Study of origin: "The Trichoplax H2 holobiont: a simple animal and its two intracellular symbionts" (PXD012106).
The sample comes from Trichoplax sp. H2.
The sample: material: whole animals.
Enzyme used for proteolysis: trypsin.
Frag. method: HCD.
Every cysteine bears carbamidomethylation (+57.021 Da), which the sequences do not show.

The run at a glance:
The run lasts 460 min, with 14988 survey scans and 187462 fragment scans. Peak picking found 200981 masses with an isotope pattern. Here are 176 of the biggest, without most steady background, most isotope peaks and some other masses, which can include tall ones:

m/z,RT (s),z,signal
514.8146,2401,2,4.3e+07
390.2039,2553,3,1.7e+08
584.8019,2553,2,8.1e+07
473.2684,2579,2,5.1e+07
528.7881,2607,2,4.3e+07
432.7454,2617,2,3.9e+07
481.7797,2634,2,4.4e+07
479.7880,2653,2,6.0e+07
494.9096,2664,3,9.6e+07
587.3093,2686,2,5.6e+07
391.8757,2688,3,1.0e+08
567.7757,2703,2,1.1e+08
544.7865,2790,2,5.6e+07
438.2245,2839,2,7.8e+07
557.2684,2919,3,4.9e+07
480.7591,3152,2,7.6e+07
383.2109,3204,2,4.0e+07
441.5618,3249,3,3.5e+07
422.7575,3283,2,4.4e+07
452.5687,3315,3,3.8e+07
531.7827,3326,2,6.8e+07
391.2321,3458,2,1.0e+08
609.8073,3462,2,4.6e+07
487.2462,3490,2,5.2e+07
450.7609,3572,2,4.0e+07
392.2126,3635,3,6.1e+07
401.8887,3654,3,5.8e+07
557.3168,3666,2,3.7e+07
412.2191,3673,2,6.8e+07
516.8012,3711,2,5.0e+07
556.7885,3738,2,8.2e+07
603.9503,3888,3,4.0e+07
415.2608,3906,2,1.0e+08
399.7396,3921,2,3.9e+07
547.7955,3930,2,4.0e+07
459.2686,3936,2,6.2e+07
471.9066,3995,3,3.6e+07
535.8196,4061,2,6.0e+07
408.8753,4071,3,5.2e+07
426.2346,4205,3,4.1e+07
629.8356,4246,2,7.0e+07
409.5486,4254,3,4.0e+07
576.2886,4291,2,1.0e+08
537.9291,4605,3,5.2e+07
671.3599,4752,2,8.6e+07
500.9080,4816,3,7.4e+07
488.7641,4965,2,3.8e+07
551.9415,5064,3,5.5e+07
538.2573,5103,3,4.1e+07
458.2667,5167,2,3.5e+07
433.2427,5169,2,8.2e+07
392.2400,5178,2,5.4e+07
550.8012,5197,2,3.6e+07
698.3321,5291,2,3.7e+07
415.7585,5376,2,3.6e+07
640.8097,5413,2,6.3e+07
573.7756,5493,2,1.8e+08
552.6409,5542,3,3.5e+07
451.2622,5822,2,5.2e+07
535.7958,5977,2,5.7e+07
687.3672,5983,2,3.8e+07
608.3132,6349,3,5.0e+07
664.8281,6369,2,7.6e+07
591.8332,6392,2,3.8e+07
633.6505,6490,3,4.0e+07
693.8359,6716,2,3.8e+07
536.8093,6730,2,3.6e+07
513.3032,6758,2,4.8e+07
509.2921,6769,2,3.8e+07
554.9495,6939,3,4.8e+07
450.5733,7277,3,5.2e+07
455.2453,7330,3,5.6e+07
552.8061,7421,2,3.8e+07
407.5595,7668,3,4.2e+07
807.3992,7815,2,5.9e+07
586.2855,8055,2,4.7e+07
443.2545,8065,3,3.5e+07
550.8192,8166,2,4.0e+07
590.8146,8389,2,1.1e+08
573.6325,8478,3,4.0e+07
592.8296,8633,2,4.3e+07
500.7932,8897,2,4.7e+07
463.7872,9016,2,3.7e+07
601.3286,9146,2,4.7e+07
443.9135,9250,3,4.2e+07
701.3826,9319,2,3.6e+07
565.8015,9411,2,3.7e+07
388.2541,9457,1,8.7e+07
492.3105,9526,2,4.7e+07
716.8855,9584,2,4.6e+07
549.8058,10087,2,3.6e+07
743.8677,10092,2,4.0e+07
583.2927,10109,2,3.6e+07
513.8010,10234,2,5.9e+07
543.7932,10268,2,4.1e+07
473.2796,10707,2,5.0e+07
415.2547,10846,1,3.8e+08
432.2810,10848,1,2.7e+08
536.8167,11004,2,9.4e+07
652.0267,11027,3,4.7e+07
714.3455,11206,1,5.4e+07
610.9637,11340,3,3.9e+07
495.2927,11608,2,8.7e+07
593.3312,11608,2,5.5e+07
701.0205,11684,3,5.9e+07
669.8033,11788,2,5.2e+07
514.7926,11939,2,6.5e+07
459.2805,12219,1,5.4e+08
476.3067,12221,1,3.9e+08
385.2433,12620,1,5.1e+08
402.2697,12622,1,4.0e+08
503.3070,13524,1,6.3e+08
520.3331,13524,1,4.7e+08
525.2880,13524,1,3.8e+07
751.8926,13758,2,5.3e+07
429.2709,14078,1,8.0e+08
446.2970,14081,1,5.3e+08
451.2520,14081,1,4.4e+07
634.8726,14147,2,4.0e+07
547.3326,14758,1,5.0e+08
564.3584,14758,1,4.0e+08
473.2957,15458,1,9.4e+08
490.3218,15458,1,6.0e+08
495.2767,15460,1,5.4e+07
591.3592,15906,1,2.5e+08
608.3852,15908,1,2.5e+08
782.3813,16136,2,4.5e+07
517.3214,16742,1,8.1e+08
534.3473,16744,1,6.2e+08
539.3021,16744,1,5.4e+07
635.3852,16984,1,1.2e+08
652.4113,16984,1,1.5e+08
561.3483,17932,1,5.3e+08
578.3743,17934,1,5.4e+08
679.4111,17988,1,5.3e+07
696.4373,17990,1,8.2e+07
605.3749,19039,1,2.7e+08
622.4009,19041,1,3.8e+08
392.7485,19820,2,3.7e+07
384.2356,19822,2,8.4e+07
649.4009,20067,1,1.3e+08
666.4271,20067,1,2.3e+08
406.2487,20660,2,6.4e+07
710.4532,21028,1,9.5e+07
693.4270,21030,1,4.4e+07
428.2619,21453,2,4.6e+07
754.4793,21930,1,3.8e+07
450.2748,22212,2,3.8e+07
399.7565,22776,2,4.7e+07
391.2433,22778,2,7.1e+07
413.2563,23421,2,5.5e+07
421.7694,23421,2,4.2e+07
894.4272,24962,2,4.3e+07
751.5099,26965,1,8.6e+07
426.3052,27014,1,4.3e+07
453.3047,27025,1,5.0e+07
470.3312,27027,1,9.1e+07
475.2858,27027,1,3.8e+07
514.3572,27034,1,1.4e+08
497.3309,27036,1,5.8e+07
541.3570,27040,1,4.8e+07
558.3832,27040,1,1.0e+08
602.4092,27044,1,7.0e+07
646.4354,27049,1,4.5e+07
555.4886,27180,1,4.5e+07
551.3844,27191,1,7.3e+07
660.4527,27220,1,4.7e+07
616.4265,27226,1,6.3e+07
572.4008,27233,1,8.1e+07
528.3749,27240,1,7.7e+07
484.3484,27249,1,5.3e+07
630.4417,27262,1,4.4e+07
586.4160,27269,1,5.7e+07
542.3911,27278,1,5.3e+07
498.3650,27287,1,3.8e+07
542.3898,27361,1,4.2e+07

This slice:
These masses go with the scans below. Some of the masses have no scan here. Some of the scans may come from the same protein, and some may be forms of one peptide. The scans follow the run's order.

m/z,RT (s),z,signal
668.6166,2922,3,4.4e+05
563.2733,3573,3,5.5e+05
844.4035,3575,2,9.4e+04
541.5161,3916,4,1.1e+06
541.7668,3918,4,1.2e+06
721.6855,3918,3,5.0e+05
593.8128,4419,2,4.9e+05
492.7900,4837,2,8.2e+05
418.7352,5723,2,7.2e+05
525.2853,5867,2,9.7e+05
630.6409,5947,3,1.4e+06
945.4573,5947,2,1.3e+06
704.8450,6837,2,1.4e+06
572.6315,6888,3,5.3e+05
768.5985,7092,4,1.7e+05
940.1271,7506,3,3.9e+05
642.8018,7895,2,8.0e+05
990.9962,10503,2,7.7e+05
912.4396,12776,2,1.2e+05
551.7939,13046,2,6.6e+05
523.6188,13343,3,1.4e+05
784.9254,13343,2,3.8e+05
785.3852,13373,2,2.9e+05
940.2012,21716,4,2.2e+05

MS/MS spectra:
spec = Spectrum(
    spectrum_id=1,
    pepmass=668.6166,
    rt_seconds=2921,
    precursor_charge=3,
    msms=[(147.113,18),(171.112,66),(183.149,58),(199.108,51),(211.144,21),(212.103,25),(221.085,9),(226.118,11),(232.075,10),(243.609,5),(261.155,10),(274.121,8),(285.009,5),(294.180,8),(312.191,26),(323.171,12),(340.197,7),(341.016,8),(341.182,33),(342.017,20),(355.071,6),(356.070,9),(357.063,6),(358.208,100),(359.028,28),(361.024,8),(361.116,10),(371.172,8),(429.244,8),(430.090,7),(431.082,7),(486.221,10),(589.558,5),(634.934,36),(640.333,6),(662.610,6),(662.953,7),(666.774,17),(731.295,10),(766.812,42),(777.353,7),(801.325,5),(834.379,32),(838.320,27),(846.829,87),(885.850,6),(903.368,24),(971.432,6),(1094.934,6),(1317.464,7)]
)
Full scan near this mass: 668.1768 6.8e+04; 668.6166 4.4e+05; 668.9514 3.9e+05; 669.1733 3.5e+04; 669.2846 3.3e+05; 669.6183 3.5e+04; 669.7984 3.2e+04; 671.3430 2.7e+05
Peptide: unassigned

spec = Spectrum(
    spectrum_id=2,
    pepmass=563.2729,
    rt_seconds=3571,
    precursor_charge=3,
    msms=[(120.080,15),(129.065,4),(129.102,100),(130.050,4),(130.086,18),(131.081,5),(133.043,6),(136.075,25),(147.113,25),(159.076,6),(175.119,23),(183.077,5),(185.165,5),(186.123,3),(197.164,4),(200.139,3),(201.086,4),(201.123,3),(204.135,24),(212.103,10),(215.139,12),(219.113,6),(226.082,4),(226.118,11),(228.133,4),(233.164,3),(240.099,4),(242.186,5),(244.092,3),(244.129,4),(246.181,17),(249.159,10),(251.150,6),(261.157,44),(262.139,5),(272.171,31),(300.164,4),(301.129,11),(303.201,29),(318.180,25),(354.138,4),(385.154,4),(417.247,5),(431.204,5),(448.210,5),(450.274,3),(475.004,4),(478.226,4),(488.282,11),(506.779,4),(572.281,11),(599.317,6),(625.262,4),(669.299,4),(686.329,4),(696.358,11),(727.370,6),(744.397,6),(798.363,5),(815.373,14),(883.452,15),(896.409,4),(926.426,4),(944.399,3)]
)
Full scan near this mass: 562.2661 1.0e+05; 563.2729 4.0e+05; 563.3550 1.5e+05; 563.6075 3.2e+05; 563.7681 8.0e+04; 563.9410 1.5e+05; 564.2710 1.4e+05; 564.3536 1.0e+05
Peptide: GTYHLNEEQQNINK [near certain, 99%]
Protein: Phosphatidylinositol-3-phosphatase SAC1 (TRIADDRAFT_24656, B3RV87, Trichoplax adhaerens)
Marked peaks: {"y1": 147.113, "y2": 261.157, "y2(2+)": 131.081, "y4": 488.282, "y6": 744.397, "b2": 159.076, "b5": 572.281, "b6": 686.329, "b7": 815.373, "b8": 944.399, "y1-18": 129.102, "y1-17": 130.086, "y2-17": 244.129, "y5-17": 599.317, "y5-17(2+)": 300.164, "y6-17": 727.370, "b6-17": 669.299, "immonium Y": 136.075}

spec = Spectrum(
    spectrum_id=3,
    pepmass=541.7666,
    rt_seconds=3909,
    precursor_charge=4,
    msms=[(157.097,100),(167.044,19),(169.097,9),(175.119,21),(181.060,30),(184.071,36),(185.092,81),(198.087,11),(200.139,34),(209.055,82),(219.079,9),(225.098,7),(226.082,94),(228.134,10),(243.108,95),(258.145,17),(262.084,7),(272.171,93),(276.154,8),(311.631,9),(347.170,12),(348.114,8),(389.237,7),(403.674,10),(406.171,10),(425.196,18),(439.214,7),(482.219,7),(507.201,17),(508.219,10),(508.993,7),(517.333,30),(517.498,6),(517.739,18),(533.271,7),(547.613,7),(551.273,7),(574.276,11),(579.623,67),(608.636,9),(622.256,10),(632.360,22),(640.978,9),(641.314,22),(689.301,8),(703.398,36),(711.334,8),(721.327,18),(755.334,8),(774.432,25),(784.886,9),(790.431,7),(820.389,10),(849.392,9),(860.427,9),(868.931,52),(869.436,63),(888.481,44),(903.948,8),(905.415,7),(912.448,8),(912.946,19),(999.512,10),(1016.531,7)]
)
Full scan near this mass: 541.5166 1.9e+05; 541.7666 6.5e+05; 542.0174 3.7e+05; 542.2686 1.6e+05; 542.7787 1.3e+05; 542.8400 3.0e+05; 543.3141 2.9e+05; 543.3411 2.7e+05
Peptide: NQPSPASHDNVQNAADKLEK isolated at M+1 [near certain, 99%]
Protein: WIBG Mago-binding domain-containing protein (TRIADDRAFT_22941, B3RQS8, Trichoplax adhaerens)
Marked peaks: {"y2": 276.154, "y3": 389.237, "y4": 517.333, "y5": 632.360, "y6": 703.398, "y7": 774.432, "y8": 888.481, "y9": 1016.531, "y14(2+)": 784.886, "y16(2+)": 868.931, "y16(3+)": 579.623, "y17(2+)": 912.448, "y17(3+)": 608.636, "y18(3+)": 640.978, "b2": 243.108, "y2-18": 258.145, "y9-17": 999.512, "y16-17(2+)": 860.427, "b2-18": 225.098, "b2-17": 226.082, "PASHDN internal": 622.256, "y18(3+)+i": 641.314, "y16(2+)+i": 869.436, "y17(2+)+i": 912.946}

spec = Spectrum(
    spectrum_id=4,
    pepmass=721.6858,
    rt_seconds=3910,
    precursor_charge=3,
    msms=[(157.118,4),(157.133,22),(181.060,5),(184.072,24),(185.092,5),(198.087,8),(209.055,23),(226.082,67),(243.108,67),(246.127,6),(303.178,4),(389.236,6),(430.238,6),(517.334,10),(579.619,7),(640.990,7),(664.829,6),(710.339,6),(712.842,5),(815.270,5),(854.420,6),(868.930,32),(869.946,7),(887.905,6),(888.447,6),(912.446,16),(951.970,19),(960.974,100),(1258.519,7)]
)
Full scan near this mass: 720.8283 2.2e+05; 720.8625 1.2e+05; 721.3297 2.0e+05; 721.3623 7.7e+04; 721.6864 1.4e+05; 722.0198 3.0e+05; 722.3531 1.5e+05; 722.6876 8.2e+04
Peptide: NQPSPASHDNVQNAADKLEK [very likely, 90%]
Protein: WIBG Mago-binding domain-containing protein (TRIADDRAFT_22941, B3RQS8, Trichoplax adhaerens)
Marked peaks: {"y3": 389.236, "y4": 517.334, "y16(2+)": 868.930, "y17(2+)": 912.446, "y18(2+)": 960.974, "b2": 243.108, "b17(2+)": 887.905, "y18-18(2+)": 951.970, "b2-17": 226.082, "PS internal": 185.092}

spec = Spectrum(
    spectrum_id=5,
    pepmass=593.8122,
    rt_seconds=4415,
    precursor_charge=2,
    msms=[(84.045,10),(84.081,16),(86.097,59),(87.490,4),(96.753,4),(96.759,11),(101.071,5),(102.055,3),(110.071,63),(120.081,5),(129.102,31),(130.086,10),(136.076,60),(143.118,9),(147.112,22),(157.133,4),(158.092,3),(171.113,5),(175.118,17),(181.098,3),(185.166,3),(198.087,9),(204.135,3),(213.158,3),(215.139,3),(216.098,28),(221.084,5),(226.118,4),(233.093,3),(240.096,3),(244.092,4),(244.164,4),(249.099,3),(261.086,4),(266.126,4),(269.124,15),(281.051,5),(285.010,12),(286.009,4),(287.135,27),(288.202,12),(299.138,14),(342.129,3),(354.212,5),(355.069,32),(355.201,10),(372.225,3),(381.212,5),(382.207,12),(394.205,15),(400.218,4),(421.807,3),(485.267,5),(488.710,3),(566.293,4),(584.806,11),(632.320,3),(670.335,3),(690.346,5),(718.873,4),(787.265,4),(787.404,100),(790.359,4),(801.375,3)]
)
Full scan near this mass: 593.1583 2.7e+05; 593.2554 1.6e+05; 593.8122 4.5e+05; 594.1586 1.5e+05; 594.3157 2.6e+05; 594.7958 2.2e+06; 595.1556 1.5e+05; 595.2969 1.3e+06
Peptide: QSAIPSSNLNR [likely, 75%]
Protein: Uncharacterized protein (TRIADDRAFT_57526, B3RZP2, Trichoplax adhaerens), if the peptide is right
Marked peaks: {"y1": 175.118, "y6": 690.346, "y7": 787.404, "y7(2+)": 394.205, "b2": 216.098, "b3": 287.135, "b4": 400.218, "y1-17": 158.092, "b2-18": 198.087, "b3-18": 269.124, "b4-18": 382.207, "b6-18": 566.293, "a1": 101.071, "a4": 372.225, "precursor-18(2+)": 584.806, "immonium Q-17": 84.045, "immonium L/I": 86.097}

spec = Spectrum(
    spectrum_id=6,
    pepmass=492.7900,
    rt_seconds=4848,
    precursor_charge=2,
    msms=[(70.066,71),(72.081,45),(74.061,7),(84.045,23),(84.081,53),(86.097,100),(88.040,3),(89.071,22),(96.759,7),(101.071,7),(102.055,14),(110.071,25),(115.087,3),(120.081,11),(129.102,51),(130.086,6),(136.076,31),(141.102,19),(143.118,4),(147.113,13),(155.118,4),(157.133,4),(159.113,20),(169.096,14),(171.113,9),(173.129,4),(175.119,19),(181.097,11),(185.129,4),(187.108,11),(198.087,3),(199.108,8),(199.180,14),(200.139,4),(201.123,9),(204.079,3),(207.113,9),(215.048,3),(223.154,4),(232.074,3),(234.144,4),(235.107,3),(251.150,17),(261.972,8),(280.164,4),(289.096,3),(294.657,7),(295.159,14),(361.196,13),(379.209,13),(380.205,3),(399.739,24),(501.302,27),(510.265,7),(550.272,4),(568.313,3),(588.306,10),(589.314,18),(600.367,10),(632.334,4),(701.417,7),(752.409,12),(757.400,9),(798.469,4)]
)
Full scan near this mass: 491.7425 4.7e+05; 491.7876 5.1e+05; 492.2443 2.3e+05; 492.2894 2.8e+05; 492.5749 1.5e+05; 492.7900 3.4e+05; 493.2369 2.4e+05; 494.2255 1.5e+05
Peptide: VSPTVPVASK [near certain, 99%]
Protein: WW domain-containing protein (TRIADDRAFT_51704, B3RKJ6, Trichoplax adhaerens)
Marked peaks: {"y1": 147.113, "y2": 234.144, "y5": 501.302, "y6": 600.367, "y7": 701.417, "y8": 798.469, "y8(2+)": 399.739, "b2": 187.108, "y1-18": 129.102, "y1-17": 130.086, "b2-18": 169.096, "a2": 159.113, "immonium P": 70.066, "immonium V": 72.081, "immonium T": 74.061, "immonium K-17": 84.081}

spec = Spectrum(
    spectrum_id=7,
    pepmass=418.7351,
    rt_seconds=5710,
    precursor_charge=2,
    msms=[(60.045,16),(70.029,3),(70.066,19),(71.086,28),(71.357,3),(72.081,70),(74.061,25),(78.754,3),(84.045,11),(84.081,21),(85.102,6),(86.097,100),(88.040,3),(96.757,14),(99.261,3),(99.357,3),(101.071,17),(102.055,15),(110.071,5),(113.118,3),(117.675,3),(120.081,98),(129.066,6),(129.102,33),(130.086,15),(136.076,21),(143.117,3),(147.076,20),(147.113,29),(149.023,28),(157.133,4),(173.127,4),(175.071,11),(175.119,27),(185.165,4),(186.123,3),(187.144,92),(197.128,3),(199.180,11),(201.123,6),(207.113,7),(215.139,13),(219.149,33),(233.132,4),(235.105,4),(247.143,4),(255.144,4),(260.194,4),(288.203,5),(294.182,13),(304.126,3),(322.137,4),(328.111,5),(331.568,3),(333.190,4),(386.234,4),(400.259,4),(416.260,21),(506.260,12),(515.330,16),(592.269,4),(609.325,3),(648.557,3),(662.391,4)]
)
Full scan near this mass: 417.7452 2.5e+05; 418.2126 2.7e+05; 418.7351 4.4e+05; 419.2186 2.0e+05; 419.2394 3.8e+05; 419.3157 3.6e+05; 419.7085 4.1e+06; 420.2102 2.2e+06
Peptide: SSFVQIR [near certain, 99%]
Protein: Phosphatidylinositol-3-phosphatase SAC1 (TRIADDRAFT_24656, B3RV87, Trichoplax adhaerens)
Marked peaks: {"y1": 175.119, "y2": 288.203, "y3": 416.260, "y4": 515.330, "y5": 662.391, "b2": 175.071, "b3": 322.137, "b3-18": 304.126, "a1": 60.045, "a2": 147.076, "SF-28 internal": 207.113, "FV-28 internal": 219.149, "SF internal": 235.105, "FV internal": 247.143, "immonium V": 72.081, "immonium Q-17": 84.045, "immonium L/I": 86.097, "immonium Q": 101.071, "immonium F": 120.081}

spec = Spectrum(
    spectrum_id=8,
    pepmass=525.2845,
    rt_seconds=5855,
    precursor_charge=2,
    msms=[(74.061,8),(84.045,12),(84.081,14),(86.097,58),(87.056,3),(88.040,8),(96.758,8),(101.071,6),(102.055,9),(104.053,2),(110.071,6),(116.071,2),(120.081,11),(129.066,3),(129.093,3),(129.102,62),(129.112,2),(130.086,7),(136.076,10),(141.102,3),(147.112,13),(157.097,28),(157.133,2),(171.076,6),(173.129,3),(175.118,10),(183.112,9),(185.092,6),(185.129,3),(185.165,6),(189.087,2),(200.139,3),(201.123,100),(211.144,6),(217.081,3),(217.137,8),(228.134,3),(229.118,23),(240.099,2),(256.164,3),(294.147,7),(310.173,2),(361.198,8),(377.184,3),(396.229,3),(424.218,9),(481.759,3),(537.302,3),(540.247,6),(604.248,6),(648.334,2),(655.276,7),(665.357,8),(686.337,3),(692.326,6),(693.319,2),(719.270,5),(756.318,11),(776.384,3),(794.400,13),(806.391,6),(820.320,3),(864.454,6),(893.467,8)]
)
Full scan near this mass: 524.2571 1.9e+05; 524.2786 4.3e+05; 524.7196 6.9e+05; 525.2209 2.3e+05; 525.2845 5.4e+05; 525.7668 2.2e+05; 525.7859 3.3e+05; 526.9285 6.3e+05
Peptide: GVVEQINYK [near certain, 99%]
Protein: Phosphatidylinositol-3-phosphatase SAC1 (TRIADDRAFT_24656, B3RV87, Trichoplax adhaerens)
Marked peaks: {"y1": 147.112, "y2": 310.173, "y3": 424.218, "y4": 537.302, "y5": 665.357, "y6": 794.400, "y7": 893.467, "b2": 157.097, "b3": 256.164, "y1-17": 130.086, "y5-17": 648.334, "y6-18": 776.384, "a2": 129.102, "immonium E-18": 84.045, "immonium K-17": 84.081, "immonium L/I": 86.097, "immonium N": 87.056, "immonium Q": 101.071, "immonium E": 102.055, "immonium Y": 136.076}

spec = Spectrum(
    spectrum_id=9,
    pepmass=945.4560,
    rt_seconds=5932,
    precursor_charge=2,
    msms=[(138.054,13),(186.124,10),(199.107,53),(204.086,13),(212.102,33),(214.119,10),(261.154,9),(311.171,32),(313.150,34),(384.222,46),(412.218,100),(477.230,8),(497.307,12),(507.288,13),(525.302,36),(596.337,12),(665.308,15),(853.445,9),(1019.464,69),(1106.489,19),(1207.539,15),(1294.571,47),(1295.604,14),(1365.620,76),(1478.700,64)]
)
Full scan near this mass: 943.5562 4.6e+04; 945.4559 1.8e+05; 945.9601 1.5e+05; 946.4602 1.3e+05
Peptide: TPNVIASTSPQESTTDNK [near certain, 99%]
Protein: FFD box profile domain-containing protein (TRIADDRAFT_64222, B3S6N3, Trichoplax adhaerens)
Marked peaks: {"y2": 261.154, "y4": 477.230, "y6": 665.308, "y9": 1019.464, "y10": 1106.489, "y11": 1207.539, "y12": 1294.571, "y13": 1365.620, "y14": 1478.700, "b2": 199.107, "b3": 313.150, "b4": 412.218, "b5": 525.302, "b6": 596.337, "b5-18": 507.288, "b9-18": 853.445, "b13-17": 1295.604, "a4": 384.222, "a5": 497.307, "NV-28 internal": 186.124, "PN internal": 212.102, "NV internal": 214.119, "PNV internal": 311.171}

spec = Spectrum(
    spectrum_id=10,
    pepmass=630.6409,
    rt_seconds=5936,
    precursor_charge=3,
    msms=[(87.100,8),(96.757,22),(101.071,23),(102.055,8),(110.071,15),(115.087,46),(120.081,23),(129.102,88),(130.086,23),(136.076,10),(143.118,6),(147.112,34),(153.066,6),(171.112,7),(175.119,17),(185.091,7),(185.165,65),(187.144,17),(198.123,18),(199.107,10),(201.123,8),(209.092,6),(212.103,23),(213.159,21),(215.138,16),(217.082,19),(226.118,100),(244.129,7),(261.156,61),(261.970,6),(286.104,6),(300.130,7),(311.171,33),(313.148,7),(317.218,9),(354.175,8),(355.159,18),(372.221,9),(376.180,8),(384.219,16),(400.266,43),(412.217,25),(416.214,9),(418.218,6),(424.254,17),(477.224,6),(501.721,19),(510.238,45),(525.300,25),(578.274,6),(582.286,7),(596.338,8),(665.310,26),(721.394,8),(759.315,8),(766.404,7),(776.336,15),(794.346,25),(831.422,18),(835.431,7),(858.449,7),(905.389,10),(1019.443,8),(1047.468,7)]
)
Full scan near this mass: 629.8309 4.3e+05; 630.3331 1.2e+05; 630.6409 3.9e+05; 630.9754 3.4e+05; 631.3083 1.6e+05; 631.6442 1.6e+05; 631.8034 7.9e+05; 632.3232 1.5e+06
The same neutral mass as scan 9, in a different charge state and at about the same time. The peaks in common include scan 9's b2, b3, b4, b5, b6, y2, y4 and y6.
Peptide: TPNVIASTSPQESTTDNK [near certain, 99%]
Protein: FFD box profile domain-containing protein (TRIADDRAFT_64222, B3S6N3, Trichoplax adhaerens)
Marked peaks: {"y1": 147.112, "y2": 261.156, "y3": 376.180, "y4": 477.224, "y5": 578.274, "y6": 665.310, "y7": 794.346, "y9(2+)": 510.238, "b2": 199.107, "b3": 313.148, "b4": 412.217, "b5": 525.300, "b6": 596.338, "y1-18": 129.102, "y1-17": 130.086, "y2-17": 244.129, "y7-18": 776.336, "y8-17": 905.389, "y9-17(2+)": 501.721, "b8-18": 766.404, "a2": 171.112, "PNV internal": 311.171, "PQE internal": 355.159, "PNVI internal": 424.254, "immonium Q": 101.071, "immonium E": 102.055}

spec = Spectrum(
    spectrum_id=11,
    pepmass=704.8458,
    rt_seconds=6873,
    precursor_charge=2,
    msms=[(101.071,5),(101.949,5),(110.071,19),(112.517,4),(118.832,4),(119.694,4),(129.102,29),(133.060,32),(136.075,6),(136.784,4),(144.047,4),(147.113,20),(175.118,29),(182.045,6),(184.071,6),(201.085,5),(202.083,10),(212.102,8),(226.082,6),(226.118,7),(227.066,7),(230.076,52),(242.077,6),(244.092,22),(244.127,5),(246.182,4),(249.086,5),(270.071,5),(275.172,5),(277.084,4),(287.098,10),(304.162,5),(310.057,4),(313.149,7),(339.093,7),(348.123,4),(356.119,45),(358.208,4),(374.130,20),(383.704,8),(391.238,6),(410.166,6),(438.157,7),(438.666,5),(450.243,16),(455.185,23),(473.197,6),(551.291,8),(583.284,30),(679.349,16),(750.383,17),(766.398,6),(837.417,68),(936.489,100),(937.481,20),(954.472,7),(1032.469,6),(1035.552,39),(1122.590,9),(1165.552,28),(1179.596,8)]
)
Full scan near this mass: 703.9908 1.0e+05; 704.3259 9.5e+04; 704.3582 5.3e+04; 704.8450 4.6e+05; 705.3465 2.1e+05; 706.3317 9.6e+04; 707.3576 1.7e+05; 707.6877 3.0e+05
Peptide: NDGSVVSAQTGAFR [near certain, 99%]
Protein: Phosphatidylinositol-3-phosphatase SAC1 (TRIADDRAFT_24656, B3RV87, Trichoplax adhaerens)
Marked peaks: {"y1": 175.118, "y4": 450.243, "y5": 551.291, "y6": 679.349, "y7": 750.383, "y8": 837.417, "y9": 936.489, "y10": 1035.552, "y11": 1122.590, "y12": 1179.596, "b2": 230.076, "b3": 287.098, "b4": 374.130, "b5": 473.197, "b3-17": 270.071, "b4-18": 356.119, "b5-18": 455.185, "a2": 202.083, "GSV-18 internal": 226.118, "GSV internal": 244.127, "immonium Q": 101.071}

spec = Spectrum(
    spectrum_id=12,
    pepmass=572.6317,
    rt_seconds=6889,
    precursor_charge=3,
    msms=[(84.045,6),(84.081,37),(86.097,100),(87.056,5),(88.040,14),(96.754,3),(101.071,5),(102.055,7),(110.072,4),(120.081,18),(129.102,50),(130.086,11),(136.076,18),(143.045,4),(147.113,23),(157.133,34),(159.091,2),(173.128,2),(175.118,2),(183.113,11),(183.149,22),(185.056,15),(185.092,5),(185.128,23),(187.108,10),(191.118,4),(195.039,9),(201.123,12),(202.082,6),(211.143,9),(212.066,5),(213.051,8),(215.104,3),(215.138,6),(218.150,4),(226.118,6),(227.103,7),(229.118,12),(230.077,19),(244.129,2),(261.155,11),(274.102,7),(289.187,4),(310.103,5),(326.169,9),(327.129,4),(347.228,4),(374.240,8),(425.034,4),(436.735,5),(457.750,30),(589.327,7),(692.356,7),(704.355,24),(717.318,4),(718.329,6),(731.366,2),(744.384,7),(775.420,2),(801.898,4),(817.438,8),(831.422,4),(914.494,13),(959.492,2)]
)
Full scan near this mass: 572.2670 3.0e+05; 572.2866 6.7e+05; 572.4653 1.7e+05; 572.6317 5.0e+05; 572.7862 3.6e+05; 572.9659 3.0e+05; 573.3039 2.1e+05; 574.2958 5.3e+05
Peptide: LDSGEIKELNAEQAAK [very likely, 90%]
Protein: WIBG Mago-binding domain-containing protein (TRIADDRAFT_22941, B3RQS8, Trichoplax adhaerens)
Marked peaks: {"y1": 147.113, "y2": 218.150, "y3": 289.187, "y7": 731.366, "y14(2+)": 744.384, "y15(2+)": 801.898, "b2": 229.118, "y1-18": 129.102, "y1-17": 130.086, "y13-17(2+)": 692.356, "a2": 201.123, "SGE internal": 274.102, "immonium E-18": 84.045, "immonium K-17": 84.081, "immonium L/I": 86.097, "immonium N": 87.056, "immonium D": 88.040, "immonium Q": 101.071, "immonium E": 102.055}
Probable co-eluting peptide: DNPLDSQLNK (2+, m/z 572.29): b2 230.077, y2 261.155, b3 327.129, y3 374.240, y5 589.327, y6 704.355, y7 817.438, y8 914.494

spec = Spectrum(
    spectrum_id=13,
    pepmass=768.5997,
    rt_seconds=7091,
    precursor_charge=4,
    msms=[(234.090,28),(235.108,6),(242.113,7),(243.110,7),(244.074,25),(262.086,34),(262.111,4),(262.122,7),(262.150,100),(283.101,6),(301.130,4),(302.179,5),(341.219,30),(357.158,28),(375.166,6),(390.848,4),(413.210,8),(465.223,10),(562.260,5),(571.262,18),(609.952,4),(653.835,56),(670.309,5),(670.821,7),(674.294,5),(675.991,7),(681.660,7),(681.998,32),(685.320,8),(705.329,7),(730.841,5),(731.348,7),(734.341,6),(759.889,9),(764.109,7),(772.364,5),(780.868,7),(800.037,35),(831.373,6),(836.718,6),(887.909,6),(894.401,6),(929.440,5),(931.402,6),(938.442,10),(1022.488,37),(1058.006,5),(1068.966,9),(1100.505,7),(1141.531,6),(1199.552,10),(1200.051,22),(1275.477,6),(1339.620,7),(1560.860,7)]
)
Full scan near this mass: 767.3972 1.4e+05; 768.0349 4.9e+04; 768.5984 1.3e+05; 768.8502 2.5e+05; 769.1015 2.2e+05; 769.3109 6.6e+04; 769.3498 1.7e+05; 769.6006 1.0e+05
Peptide: CTIGNQPTSTDEWNKPTPDHSQLSDSR [very likely, 90%]
Protein: WIBG Mago-binding domain-containing protein (TRIADDRAFT_22941, B3RQS8, Trichoplax adhaerens)
Marked peaks: {"y2": 262.150, "y8": 929.440, "y8(2+)": 465.223, "y10": 1141.531, "y10(2+)": 571.262, "y12": 1339.620, "y12(2+)": 670.309, "y19(2+)": 1100.505, "y21(2+)": 1199.552, "y21(3+)": 800.037, "b2": 262.086, "b3": 375.166, "b6": 674.294, "y10-18(2+)": 562.260, "b2-18": 244.074, "b3-18": 357.158, "a2": 234.090, "precursor-18(4+)": 764.109, "NQ internal": 243.110, "WN internal": 301.130, "IGNQ internal": 413.210, "y21(2+)+i": 1200.051}

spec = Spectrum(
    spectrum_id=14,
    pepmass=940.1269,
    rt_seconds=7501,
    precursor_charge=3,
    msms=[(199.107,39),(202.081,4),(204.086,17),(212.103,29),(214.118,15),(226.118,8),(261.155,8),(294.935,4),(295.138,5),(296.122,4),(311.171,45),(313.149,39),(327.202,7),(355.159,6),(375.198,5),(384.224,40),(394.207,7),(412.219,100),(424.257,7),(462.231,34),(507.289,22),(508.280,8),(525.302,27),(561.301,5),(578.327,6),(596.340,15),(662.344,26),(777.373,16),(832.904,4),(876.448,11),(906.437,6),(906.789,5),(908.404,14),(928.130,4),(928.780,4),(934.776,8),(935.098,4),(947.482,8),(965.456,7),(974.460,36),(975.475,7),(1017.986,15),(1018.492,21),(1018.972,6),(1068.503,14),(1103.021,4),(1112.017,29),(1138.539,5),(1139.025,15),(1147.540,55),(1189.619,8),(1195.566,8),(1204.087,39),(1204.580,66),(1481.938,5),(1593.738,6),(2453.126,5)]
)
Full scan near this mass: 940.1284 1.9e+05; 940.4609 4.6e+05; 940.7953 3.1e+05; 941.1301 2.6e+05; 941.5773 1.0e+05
Against scan 10, this peptide measures about 928.46 Da heavier. The peaks in common include that scan's b2, b3, b4, b5, b6 and y2. Shifted by that mass, divided by the ion's charge: that scan's y9(2+) to 974.460 (y18(2+) here).
Peptide: TPNVIASTSPQESTTDNKAVDTVSNNK [near certain, 99%]
Protein: FFD box profile domain-containing protein (TRIADDRAFT_64222, B3S6N3, Trichoplax adhaerens)
Marked peaks: {"y2": 261.155, "y3": 375.198, "y4": 462.231, "y5": 561.301, "y6": 662.344, "y7": 777.373, "y8": 876.448, "y9": 947.482, "y11": 1189.619, "y18(2+)": 974.460, "y19(2+)": 1017.986, "y20(2+)": 1068.503, "y21(2+)": 1112.017, "y22(2+)": 1147.540, "y23(2+)": 1204.087, "b2": 199.107, "b3": 313.149, "b4": 412.219, "b5": 525.302, "b6": 596.340, "y18-18(2+)": 965.456, "y21-18(2+)": 1103.021, "y22-18(2+)": 1138.539, "y22-17(2+)": 1139.025, "y23-17(2+)": 1195.566, "b3-18": 295.138, "b3-17": 296.122, "b4-18": 394.207, "b5-18": 507.289, "b5-17": 508.280, "b6-18": 578.327, "a4": 384.224, "SN internal": 202.081, "PN internal": 212.103, "NV internal": 214.118, "PQ internal": 226.118, "PNV internal": 311.171, "NVI internal": 327.202, "PQE internal": 355.159, "PNVI internal": 424.257, "y19(2+)+i": 1018.492, "y23(2+)+i": 1204.580}

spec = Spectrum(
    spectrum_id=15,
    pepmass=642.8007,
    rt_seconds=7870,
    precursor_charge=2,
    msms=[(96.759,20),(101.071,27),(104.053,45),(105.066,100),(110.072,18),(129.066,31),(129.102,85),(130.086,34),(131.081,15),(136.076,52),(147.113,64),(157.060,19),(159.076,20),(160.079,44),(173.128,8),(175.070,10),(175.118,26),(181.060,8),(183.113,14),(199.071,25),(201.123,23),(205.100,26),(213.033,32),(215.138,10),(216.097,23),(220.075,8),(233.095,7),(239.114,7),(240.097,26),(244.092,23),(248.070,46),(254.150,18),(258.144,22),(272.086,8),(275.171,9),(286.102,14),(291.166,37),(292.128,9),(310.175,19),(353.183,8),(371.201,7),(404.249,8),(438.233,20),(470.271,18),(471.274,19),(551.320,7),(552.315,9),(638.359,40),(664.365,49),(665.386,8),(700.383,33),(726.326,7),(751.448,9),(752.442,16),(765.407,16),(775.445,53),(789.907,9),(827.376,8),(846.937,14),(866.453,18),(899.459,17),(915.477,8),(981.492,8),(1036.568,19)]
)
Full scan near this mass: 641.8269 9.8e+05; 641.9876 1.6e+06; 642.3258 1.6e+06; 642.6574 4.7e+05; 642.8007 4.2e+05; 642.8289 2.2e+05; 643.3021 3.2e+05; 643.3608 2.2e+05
Peptide: [Acetyl]-SSSDTTPYIGSK [near certain, 99%]
Protein: FFD box profile domain-containing protein (TRIADDRAFT_64222, B3S6N3, Trichoplax adhaerens)
Marked peaks: {"y1": 147.113, "y3": 291.166, "y4": 404.249, "y6": 664.365, "y7": 765.407, "y8": 866.453, "y9": 981.492, "y1-18": 129.102, "y1-17": 130.086, "b2-18": 199.071, "b3-18": 286.102, "IGS internal": 258.144, "immonium Y": 136.076}

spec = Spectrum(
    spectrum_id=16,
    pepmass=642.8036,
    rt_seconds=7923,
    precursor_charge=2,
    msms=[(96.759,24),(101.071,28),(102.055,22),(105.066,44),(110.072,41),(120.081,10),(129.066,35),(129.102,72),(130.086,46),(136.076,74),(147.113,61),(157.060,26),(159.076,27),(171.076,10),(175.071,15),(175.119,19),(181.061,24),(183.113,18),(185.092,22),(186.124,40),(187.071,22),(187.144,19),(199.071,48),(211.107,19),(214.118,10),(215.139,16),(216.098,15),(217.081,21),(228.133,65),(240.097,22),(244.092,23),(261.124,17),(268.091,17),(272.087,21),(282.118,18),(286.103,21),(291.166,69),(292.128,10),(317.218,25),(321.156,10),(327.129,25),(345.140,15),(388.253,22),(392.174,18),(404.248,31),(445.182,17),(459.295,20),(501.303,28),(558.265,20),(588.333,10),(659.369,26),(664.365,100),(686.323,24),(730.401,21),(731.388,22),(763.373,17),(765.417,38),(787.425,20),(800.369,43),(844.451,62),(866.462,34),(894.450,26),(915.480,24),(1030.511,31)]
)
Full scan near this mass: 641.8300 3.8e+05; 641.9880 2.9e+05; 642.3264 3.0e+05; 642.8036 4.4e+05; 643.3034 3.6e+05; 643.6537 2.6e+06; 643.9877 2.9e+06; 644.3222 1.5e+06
Same precursor as scan 15. Shared peaks include scan 15's y1, y3, y4, y6, y7 and y8.
Peptide: [Acetyl]-SSSDTTPYIGSK [near certain, 99%]
Protein: FFD box profile domain-containing protein (TRIADDRAFT_64222, B3S6N3, Trichoplax adhaerens)
Marked peaks: {"y1": 147.113, "y3": 291.166, "y4": 404.248, "y6": 664.365, "y7": 765.417, "y8": 866.462, "b2": 217.081, "y1-18": 129.102, "y1-17": 130.086, "b2-18": 199.071, "b3-18": 286.103, "a1": 102.055, "immonium Y": 136.076}
Probable co-eluting peptide: SGHYIQNVDAGGAAEAAGLK (3+, m/z 643.65): b3 282.118, y3 317.218, y4 388.253, b4 445.182, y5 459.295, b5 558.265, y6 588.333, y7 659.369, b6 686.323, y9 787.425, b7 800.369, y10 844.451, y12 1030.511

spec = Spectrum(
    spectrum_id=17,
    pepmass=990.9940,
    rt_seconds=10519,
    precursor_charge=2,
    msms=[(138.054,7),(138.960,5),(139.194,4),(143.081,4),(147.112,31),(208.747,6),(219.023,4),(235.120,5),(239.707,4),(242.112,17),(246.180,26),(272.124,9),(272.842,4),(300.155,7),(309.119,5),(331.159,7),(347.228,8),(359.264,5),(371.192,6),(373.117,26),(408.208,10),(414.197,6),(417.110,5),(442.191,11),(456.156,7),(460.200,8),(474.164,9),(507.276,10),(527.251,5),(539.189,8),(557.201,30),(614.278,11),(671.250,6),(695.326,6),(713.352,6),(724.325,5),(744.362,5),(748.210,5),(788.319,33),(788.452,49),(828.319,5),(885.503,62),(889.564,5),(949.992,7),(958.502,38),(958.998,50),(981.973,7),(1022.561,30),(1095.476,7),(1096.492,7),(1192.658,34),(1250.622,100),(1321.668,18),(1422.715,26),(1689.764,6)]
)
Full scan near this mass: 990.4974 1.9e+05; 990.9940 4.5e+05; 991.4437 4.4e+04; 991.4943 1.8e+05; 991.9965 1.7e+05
Peptide: STAAEVTAPYSDPAIVSSSK [very likely, 90%]
Protein: FFD box profile domain-containing protein (TRIADDRAFT_64222, B3S6N3, Trichoplax adhaerens)
Marked peaks: {"y1": 147.112, "y4": 408.208, "y5": 507.276, "y8": 788.452, "y12": 1250.622, "y13": 1321.668, "y14": 1422.715, "b4": 331.159, "b5": 460.200, "b3-18": 242.112, "b5-18": 442.191, "b8-18": 713.352, "precursor-18(2+)": 981.973, "AAE internal": 272.124, "AEV internal": 300.155, "AAEV internal": 371.192}

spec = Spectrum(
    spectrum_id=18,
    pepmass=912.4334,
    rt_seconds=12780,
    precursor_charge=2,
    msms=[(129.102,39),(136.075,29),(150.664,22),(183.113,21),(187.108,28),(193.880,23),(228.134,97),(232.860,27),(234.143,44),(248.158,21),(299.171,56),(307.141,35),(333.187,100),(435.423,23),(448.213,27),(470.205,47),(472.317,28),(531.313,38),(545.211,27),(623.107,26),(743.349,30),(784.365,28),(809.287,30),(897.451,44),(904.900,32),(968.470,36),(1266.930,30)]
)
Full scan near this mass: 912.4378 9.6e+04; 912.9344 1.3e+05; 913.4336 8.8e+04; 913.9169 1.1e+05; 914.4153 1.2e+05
Peptide: FGQSTTSFALTNVYCK [very likely, 90%]
Protein: SRCR domain-containing protein (TRIADDRAFT_19518, B3RJF6, Trichoplax adhaerens)
Marked peaks: {"y2": 307.141, "y3": 470.205, "y6": 784.365, "y7": 897.451, "y8": 968.470, "y1-18": 129.102, "immonium Y": 136.075}

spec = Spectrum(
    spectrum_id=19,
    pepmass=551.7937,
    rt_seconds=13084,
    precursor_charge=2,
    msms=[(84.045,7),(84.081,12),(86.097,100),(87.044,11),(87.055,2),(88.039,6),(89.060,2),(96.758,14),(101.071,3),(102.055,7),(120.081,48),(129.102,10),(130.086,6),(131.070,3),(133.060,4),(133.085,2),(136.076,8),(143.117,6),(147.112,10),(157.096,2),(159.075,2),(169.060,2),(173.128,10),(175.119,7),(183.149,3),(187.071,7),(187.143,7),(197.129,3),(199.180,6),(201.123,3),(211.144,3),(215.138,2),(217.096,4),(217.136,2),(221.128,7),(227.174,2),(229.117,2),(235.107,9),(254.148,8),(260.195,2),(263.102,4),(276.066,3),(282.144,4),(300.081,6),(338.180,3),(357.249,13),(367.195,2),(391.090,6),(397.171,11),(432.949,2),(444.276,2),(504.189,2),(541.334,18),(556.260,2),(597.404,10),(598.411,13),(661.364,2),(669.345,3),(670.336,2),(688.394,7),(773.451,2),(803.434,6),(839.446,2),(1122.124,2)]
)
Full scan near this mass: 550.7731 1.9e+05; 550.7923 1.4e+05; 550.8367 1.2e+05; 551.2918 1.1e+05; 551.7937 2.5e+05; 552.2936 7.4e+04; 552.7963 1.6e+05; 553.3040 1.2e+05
Peptide: EGIDFPSPLK [near certain, 99%]
Protein: Phosphatidylinositol-3-phosphatase SAC1 (TRIADDRAFT_24656, B3RV87, Trichoplax adhaerens)
Marked peaks: {"y1": 147.112, "y2": 260.195, "y3": 357.249, "y4": 444.276, "y5": 541.334, "y6": 688.394, "y7": 803.434, "b2": 187.071, "y1-18": 129.102, "y1-17": 130.086, "b2-18": 169.060, "b3-18": 282.144, "b4-18": 397.171, "a1": 102.055, "a2": 159.075, "PL-28 internal": 183.149, "ID-28 internal": 201.123, "PL internal": 211.144, "ID internal": 229.117, "DF-28 internal": 235.107, "DF internal": 263.102, "immonium E-18": 84.045, "immonium K-17": 84.081, "immonium L/I": 86.097, "immonium D": 88.039, "immonium F": 120.081}

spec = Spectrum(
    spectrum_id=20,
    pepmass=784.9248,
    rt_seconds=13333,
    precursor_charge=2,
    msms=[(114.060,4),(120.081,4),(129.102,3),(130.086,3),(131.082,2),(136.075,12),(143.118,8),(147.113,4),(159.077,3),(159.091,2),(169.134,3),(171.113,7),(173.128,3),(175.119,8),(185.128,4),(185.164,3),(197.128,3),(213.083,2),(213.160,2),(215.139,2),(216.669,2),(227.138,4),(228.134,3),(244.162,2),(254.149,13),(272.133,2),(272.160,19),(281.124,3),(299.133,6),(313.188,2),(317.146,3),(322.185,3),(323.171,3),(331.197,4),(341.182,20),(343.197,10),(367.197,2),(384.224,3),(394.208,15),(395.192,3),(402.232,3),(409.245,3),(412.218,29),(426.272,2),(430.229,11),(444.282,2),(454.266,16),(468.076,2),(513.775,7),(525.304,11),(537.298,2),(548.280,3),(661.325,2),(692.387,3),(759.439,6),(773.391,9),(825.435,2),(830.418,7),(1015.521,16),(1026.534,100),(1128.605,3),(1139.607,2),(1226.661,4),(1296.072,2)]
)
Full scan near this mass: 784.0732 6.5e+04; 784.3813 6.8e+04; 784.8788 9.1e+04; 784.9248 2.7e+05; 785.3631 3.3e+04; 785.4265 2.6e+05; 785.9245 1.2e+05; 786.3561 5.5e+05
Peptide: SAIASIPVGPQPEFR [near certain, 99%]
Protein: WW domain-containing protein (TRIADDRAFT_51704, B3RKJ6, Trichoplax adhaerens)
Marked peaks: {"y1": 175.119, "y2": 322.185, "y4": 548.280, "y6": 773.391, "y7": 830.418, "y9": 1026.534, "y9(2+)": 513.775, "y10": 1139.607, "y11": 1226.661, "b2": 159.077, "b3": 272.160, "b4": 343.197, "b5": 430.229, "b3-18": 254.149, "b5-18": 412.218, "b6-18": 525.304, "a2": 131.082, "a3": 244.162, "a5": 402.232, "PV-28 internal": 169.134, "AI internal": 185.128, "PV internal": 197.128, "PQP internal": 323.171, "immonium F": 120.081}

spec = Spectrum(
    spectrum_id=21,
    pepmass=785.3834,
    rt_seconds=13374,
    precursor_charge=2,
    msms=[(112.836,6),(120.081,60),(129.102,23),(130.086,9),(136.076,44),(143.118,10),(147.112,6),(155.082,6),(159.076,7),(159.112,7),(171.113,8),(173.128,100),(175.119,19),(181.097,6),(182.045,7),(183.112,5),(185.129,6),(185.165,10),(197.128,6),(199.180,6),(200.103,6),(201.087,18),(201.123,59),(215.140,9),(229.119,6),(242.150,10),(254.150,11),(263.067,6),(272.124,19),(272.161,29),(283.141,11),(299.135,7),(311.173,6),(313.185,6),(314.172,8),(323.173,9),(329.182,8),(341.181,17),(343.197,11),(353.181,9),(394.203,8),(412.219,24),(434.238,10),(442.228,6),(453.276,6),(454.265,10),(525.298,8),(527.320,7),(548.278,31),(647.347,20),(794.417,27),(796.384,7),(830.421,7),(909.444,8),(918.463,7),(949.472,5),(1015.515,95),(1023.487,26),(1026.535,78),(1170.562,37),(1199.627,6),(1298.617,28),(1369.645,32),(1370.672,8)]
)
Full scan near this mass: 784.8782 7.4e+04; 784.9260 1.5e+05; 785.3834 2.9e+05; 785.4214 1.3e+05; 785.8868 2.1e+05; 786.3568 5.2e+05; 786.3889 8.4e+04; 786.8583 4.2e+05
Peptide: TVAGAFNDFVNSATR [near certain, 99%]
Protein: Phosphatidylinositol-3-phosphatase SAC1 (TRIADDRAFT_24656, B3RV87, Trichoplax adhaerens)
Marked peaks: {"y1": 175.119, "y4": 434.238, "y5": 548.278, "y6": 647.347, "y7": 794.417, "y8": 909.444, "y9": 1023.487, "y10": 1170.562, "y12": 1298.617, "y13": 1369.645, "b2": 201.123, "b3": 272.161, "b4": 329.182, "b2-18": 183.112, "b3-18": 254.150, "b4-18": 311.173, "a2": 173.128, "VA-28 internal": 143.118, "SA internal": 159.076, "VA internal": 171.113, "AGA internal": 200.103, "immonium F": 120.081}

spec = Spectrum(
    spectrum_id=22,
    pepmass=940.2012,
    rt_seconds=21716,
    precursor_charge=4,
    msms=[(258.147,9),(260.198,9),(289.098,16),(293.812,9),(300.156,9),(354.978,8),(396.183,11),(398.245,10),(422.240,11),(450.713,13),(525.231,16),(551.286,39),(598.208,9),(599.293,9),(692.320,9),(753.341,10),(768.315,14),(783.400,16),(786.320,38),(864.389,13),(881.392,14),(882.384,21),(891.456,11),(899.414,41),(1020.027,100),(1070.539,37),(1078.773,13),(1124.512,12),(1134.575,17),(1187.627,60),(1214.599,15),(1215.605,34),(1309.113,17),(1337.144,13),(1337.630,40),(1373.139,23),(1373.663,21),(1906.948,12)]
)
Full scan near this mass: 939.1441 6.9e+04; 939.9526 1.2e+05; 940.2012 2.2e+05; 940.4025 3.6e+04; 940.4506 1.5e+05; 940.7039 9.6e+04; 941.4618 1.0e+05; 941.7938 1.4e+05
Peptide: unidentified

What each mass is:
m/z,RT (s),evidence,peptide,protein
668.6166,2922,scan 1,not assigned,-
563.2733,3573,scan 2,GTYHLNEEQQNINK,Phosphatidylinositol-3-phosphatase SAC1 (B3RV87)
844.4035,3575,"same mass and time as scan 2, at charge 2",GTYHLNEEQQNINK,Phosphatidylinositol-3-phosphatase SAC1 (B3RV87)
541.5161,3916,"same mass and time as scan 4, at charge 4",NQPSPASHDNVQNAADKLEK,WIBG Mago-binding domain-containing protein (B3RQS8)
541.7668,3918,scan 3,NQPSPASHDNVQNAADKLEK isolated at M+1,WIBG Mago-binding domain-containing protein (B3RQS8)
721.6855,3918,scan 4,NQPSPASHDNVQNAADKLEK,WIBG Mago-binding domain-containing protein (B3RQS8)
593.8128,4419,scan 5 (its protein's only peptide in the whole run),QSAIPSSNLNR (uncertain),"Uncharacterized protein (B3RZP2), if the peptide is right (rests on one peptide)"
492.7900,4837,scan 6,VSPTVPVASK,WW domain-containing protein (B3RKJ6)
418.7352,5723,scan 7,SSFVQIR,Phosphatidylinositol-3-phosphatase SAC1 (B3RV87)
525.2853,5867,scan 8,GVVEQINYK,Phosphatidylinositol-3-phosphatase SAC1 (B3RV87)
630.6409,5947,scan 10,TPNVIASTSPQESTTDNK,FFD box profile domain-containing protein (B3S6N3)
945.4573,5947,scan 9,TPNVIASTSPQESTTDNK,FFD box profile domain-containing protein (B3S6N3)
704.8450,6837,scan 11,NDGSVVSAQTGAFR,Phosphatidylinositol-3-phosphatase SAC1 (B3RV87)
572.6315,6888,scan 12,LDSGEIKELNAEQAAK,WIBG Mago-binding domain-containing protein (B3RQS8)
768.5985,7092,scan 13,CTIGNQPTSTDEWNKPTPDHSQLSDSR,WIBG Mago-binding domain-containing protein (B3RQS8)
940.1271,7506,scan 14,TPNVIASTSPQESTTDNKAVDTVSNNK,FFD box profile domain-containing protein (B3S6N3)
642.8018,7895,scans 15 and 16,[Acetyl]-SSSDTTPYIGSK,FFD box profile domain-containing protein (B3S6N3)
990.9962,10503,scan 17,STAAEVTAPYSDPAIVSSSK,FFD box profile domain-containing protein (B3S6N3)
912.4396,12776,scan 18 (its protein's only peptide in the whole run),FGQSTTSFALTNVYCK,SRCR domain-containing protein (B3RJF6) (rests on one peptide)
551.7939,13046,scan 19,EGIDFPSPLK,Phosphatidylinositol-3-phosphatase SAC1 (B3RV87)
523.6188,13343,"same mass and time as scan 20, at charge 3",SAIASIPVGPQPEFR,WW domain-containing protein (B3RKJ6)
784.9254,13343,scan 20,SAIASIPVGPQPEFR,WW domain-containing protein (B3RKJ6)
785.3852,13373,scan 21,TVAGAFNDFVNSATR,Phosphatidylinositol-3-phosphatase SAC1 (B3RV87)
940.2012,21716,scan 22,not assigned,-

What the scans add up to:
- Scans 2, 7, 8, 11, 19 and 21: 6 peptides of Phosphatidylinositol-3-phosphatase SAC1 (TRIADDRAFT_24656, B3RV87, Trichoplax adhaerens). These scans cover residues 57-70, 205-211, 277-285, 327-340, 420-434 and 462-471 of its 538 residues.
- Scans 3, 4, 12 and 13: 3 peptides of WIBG Mago-binding domain-containing protein (TRIADDRAFT_22941, B3RQS8, Trichoplax adhaerens). These scans cover residues 89-135 and 153-168 of its 182 residues.
- Scans 6 and 20: 2 peptides of WW domain-containing protein (TRIADDRAFT_51704, B3RKJ6, Trichoplax adhaerens). These scans cover residues 498-507 and 514-528 of its 636 residues.
- Scans 9, 10, 14, 15, 16 and 17: 4 peptides of FFD box profile domain-containing protein (TRIADDRAFT_64222, B3S6N3, Trichoplax adhaerens). These scans cover residues 2-13, 85-104 and 198-224 of its 463 residues.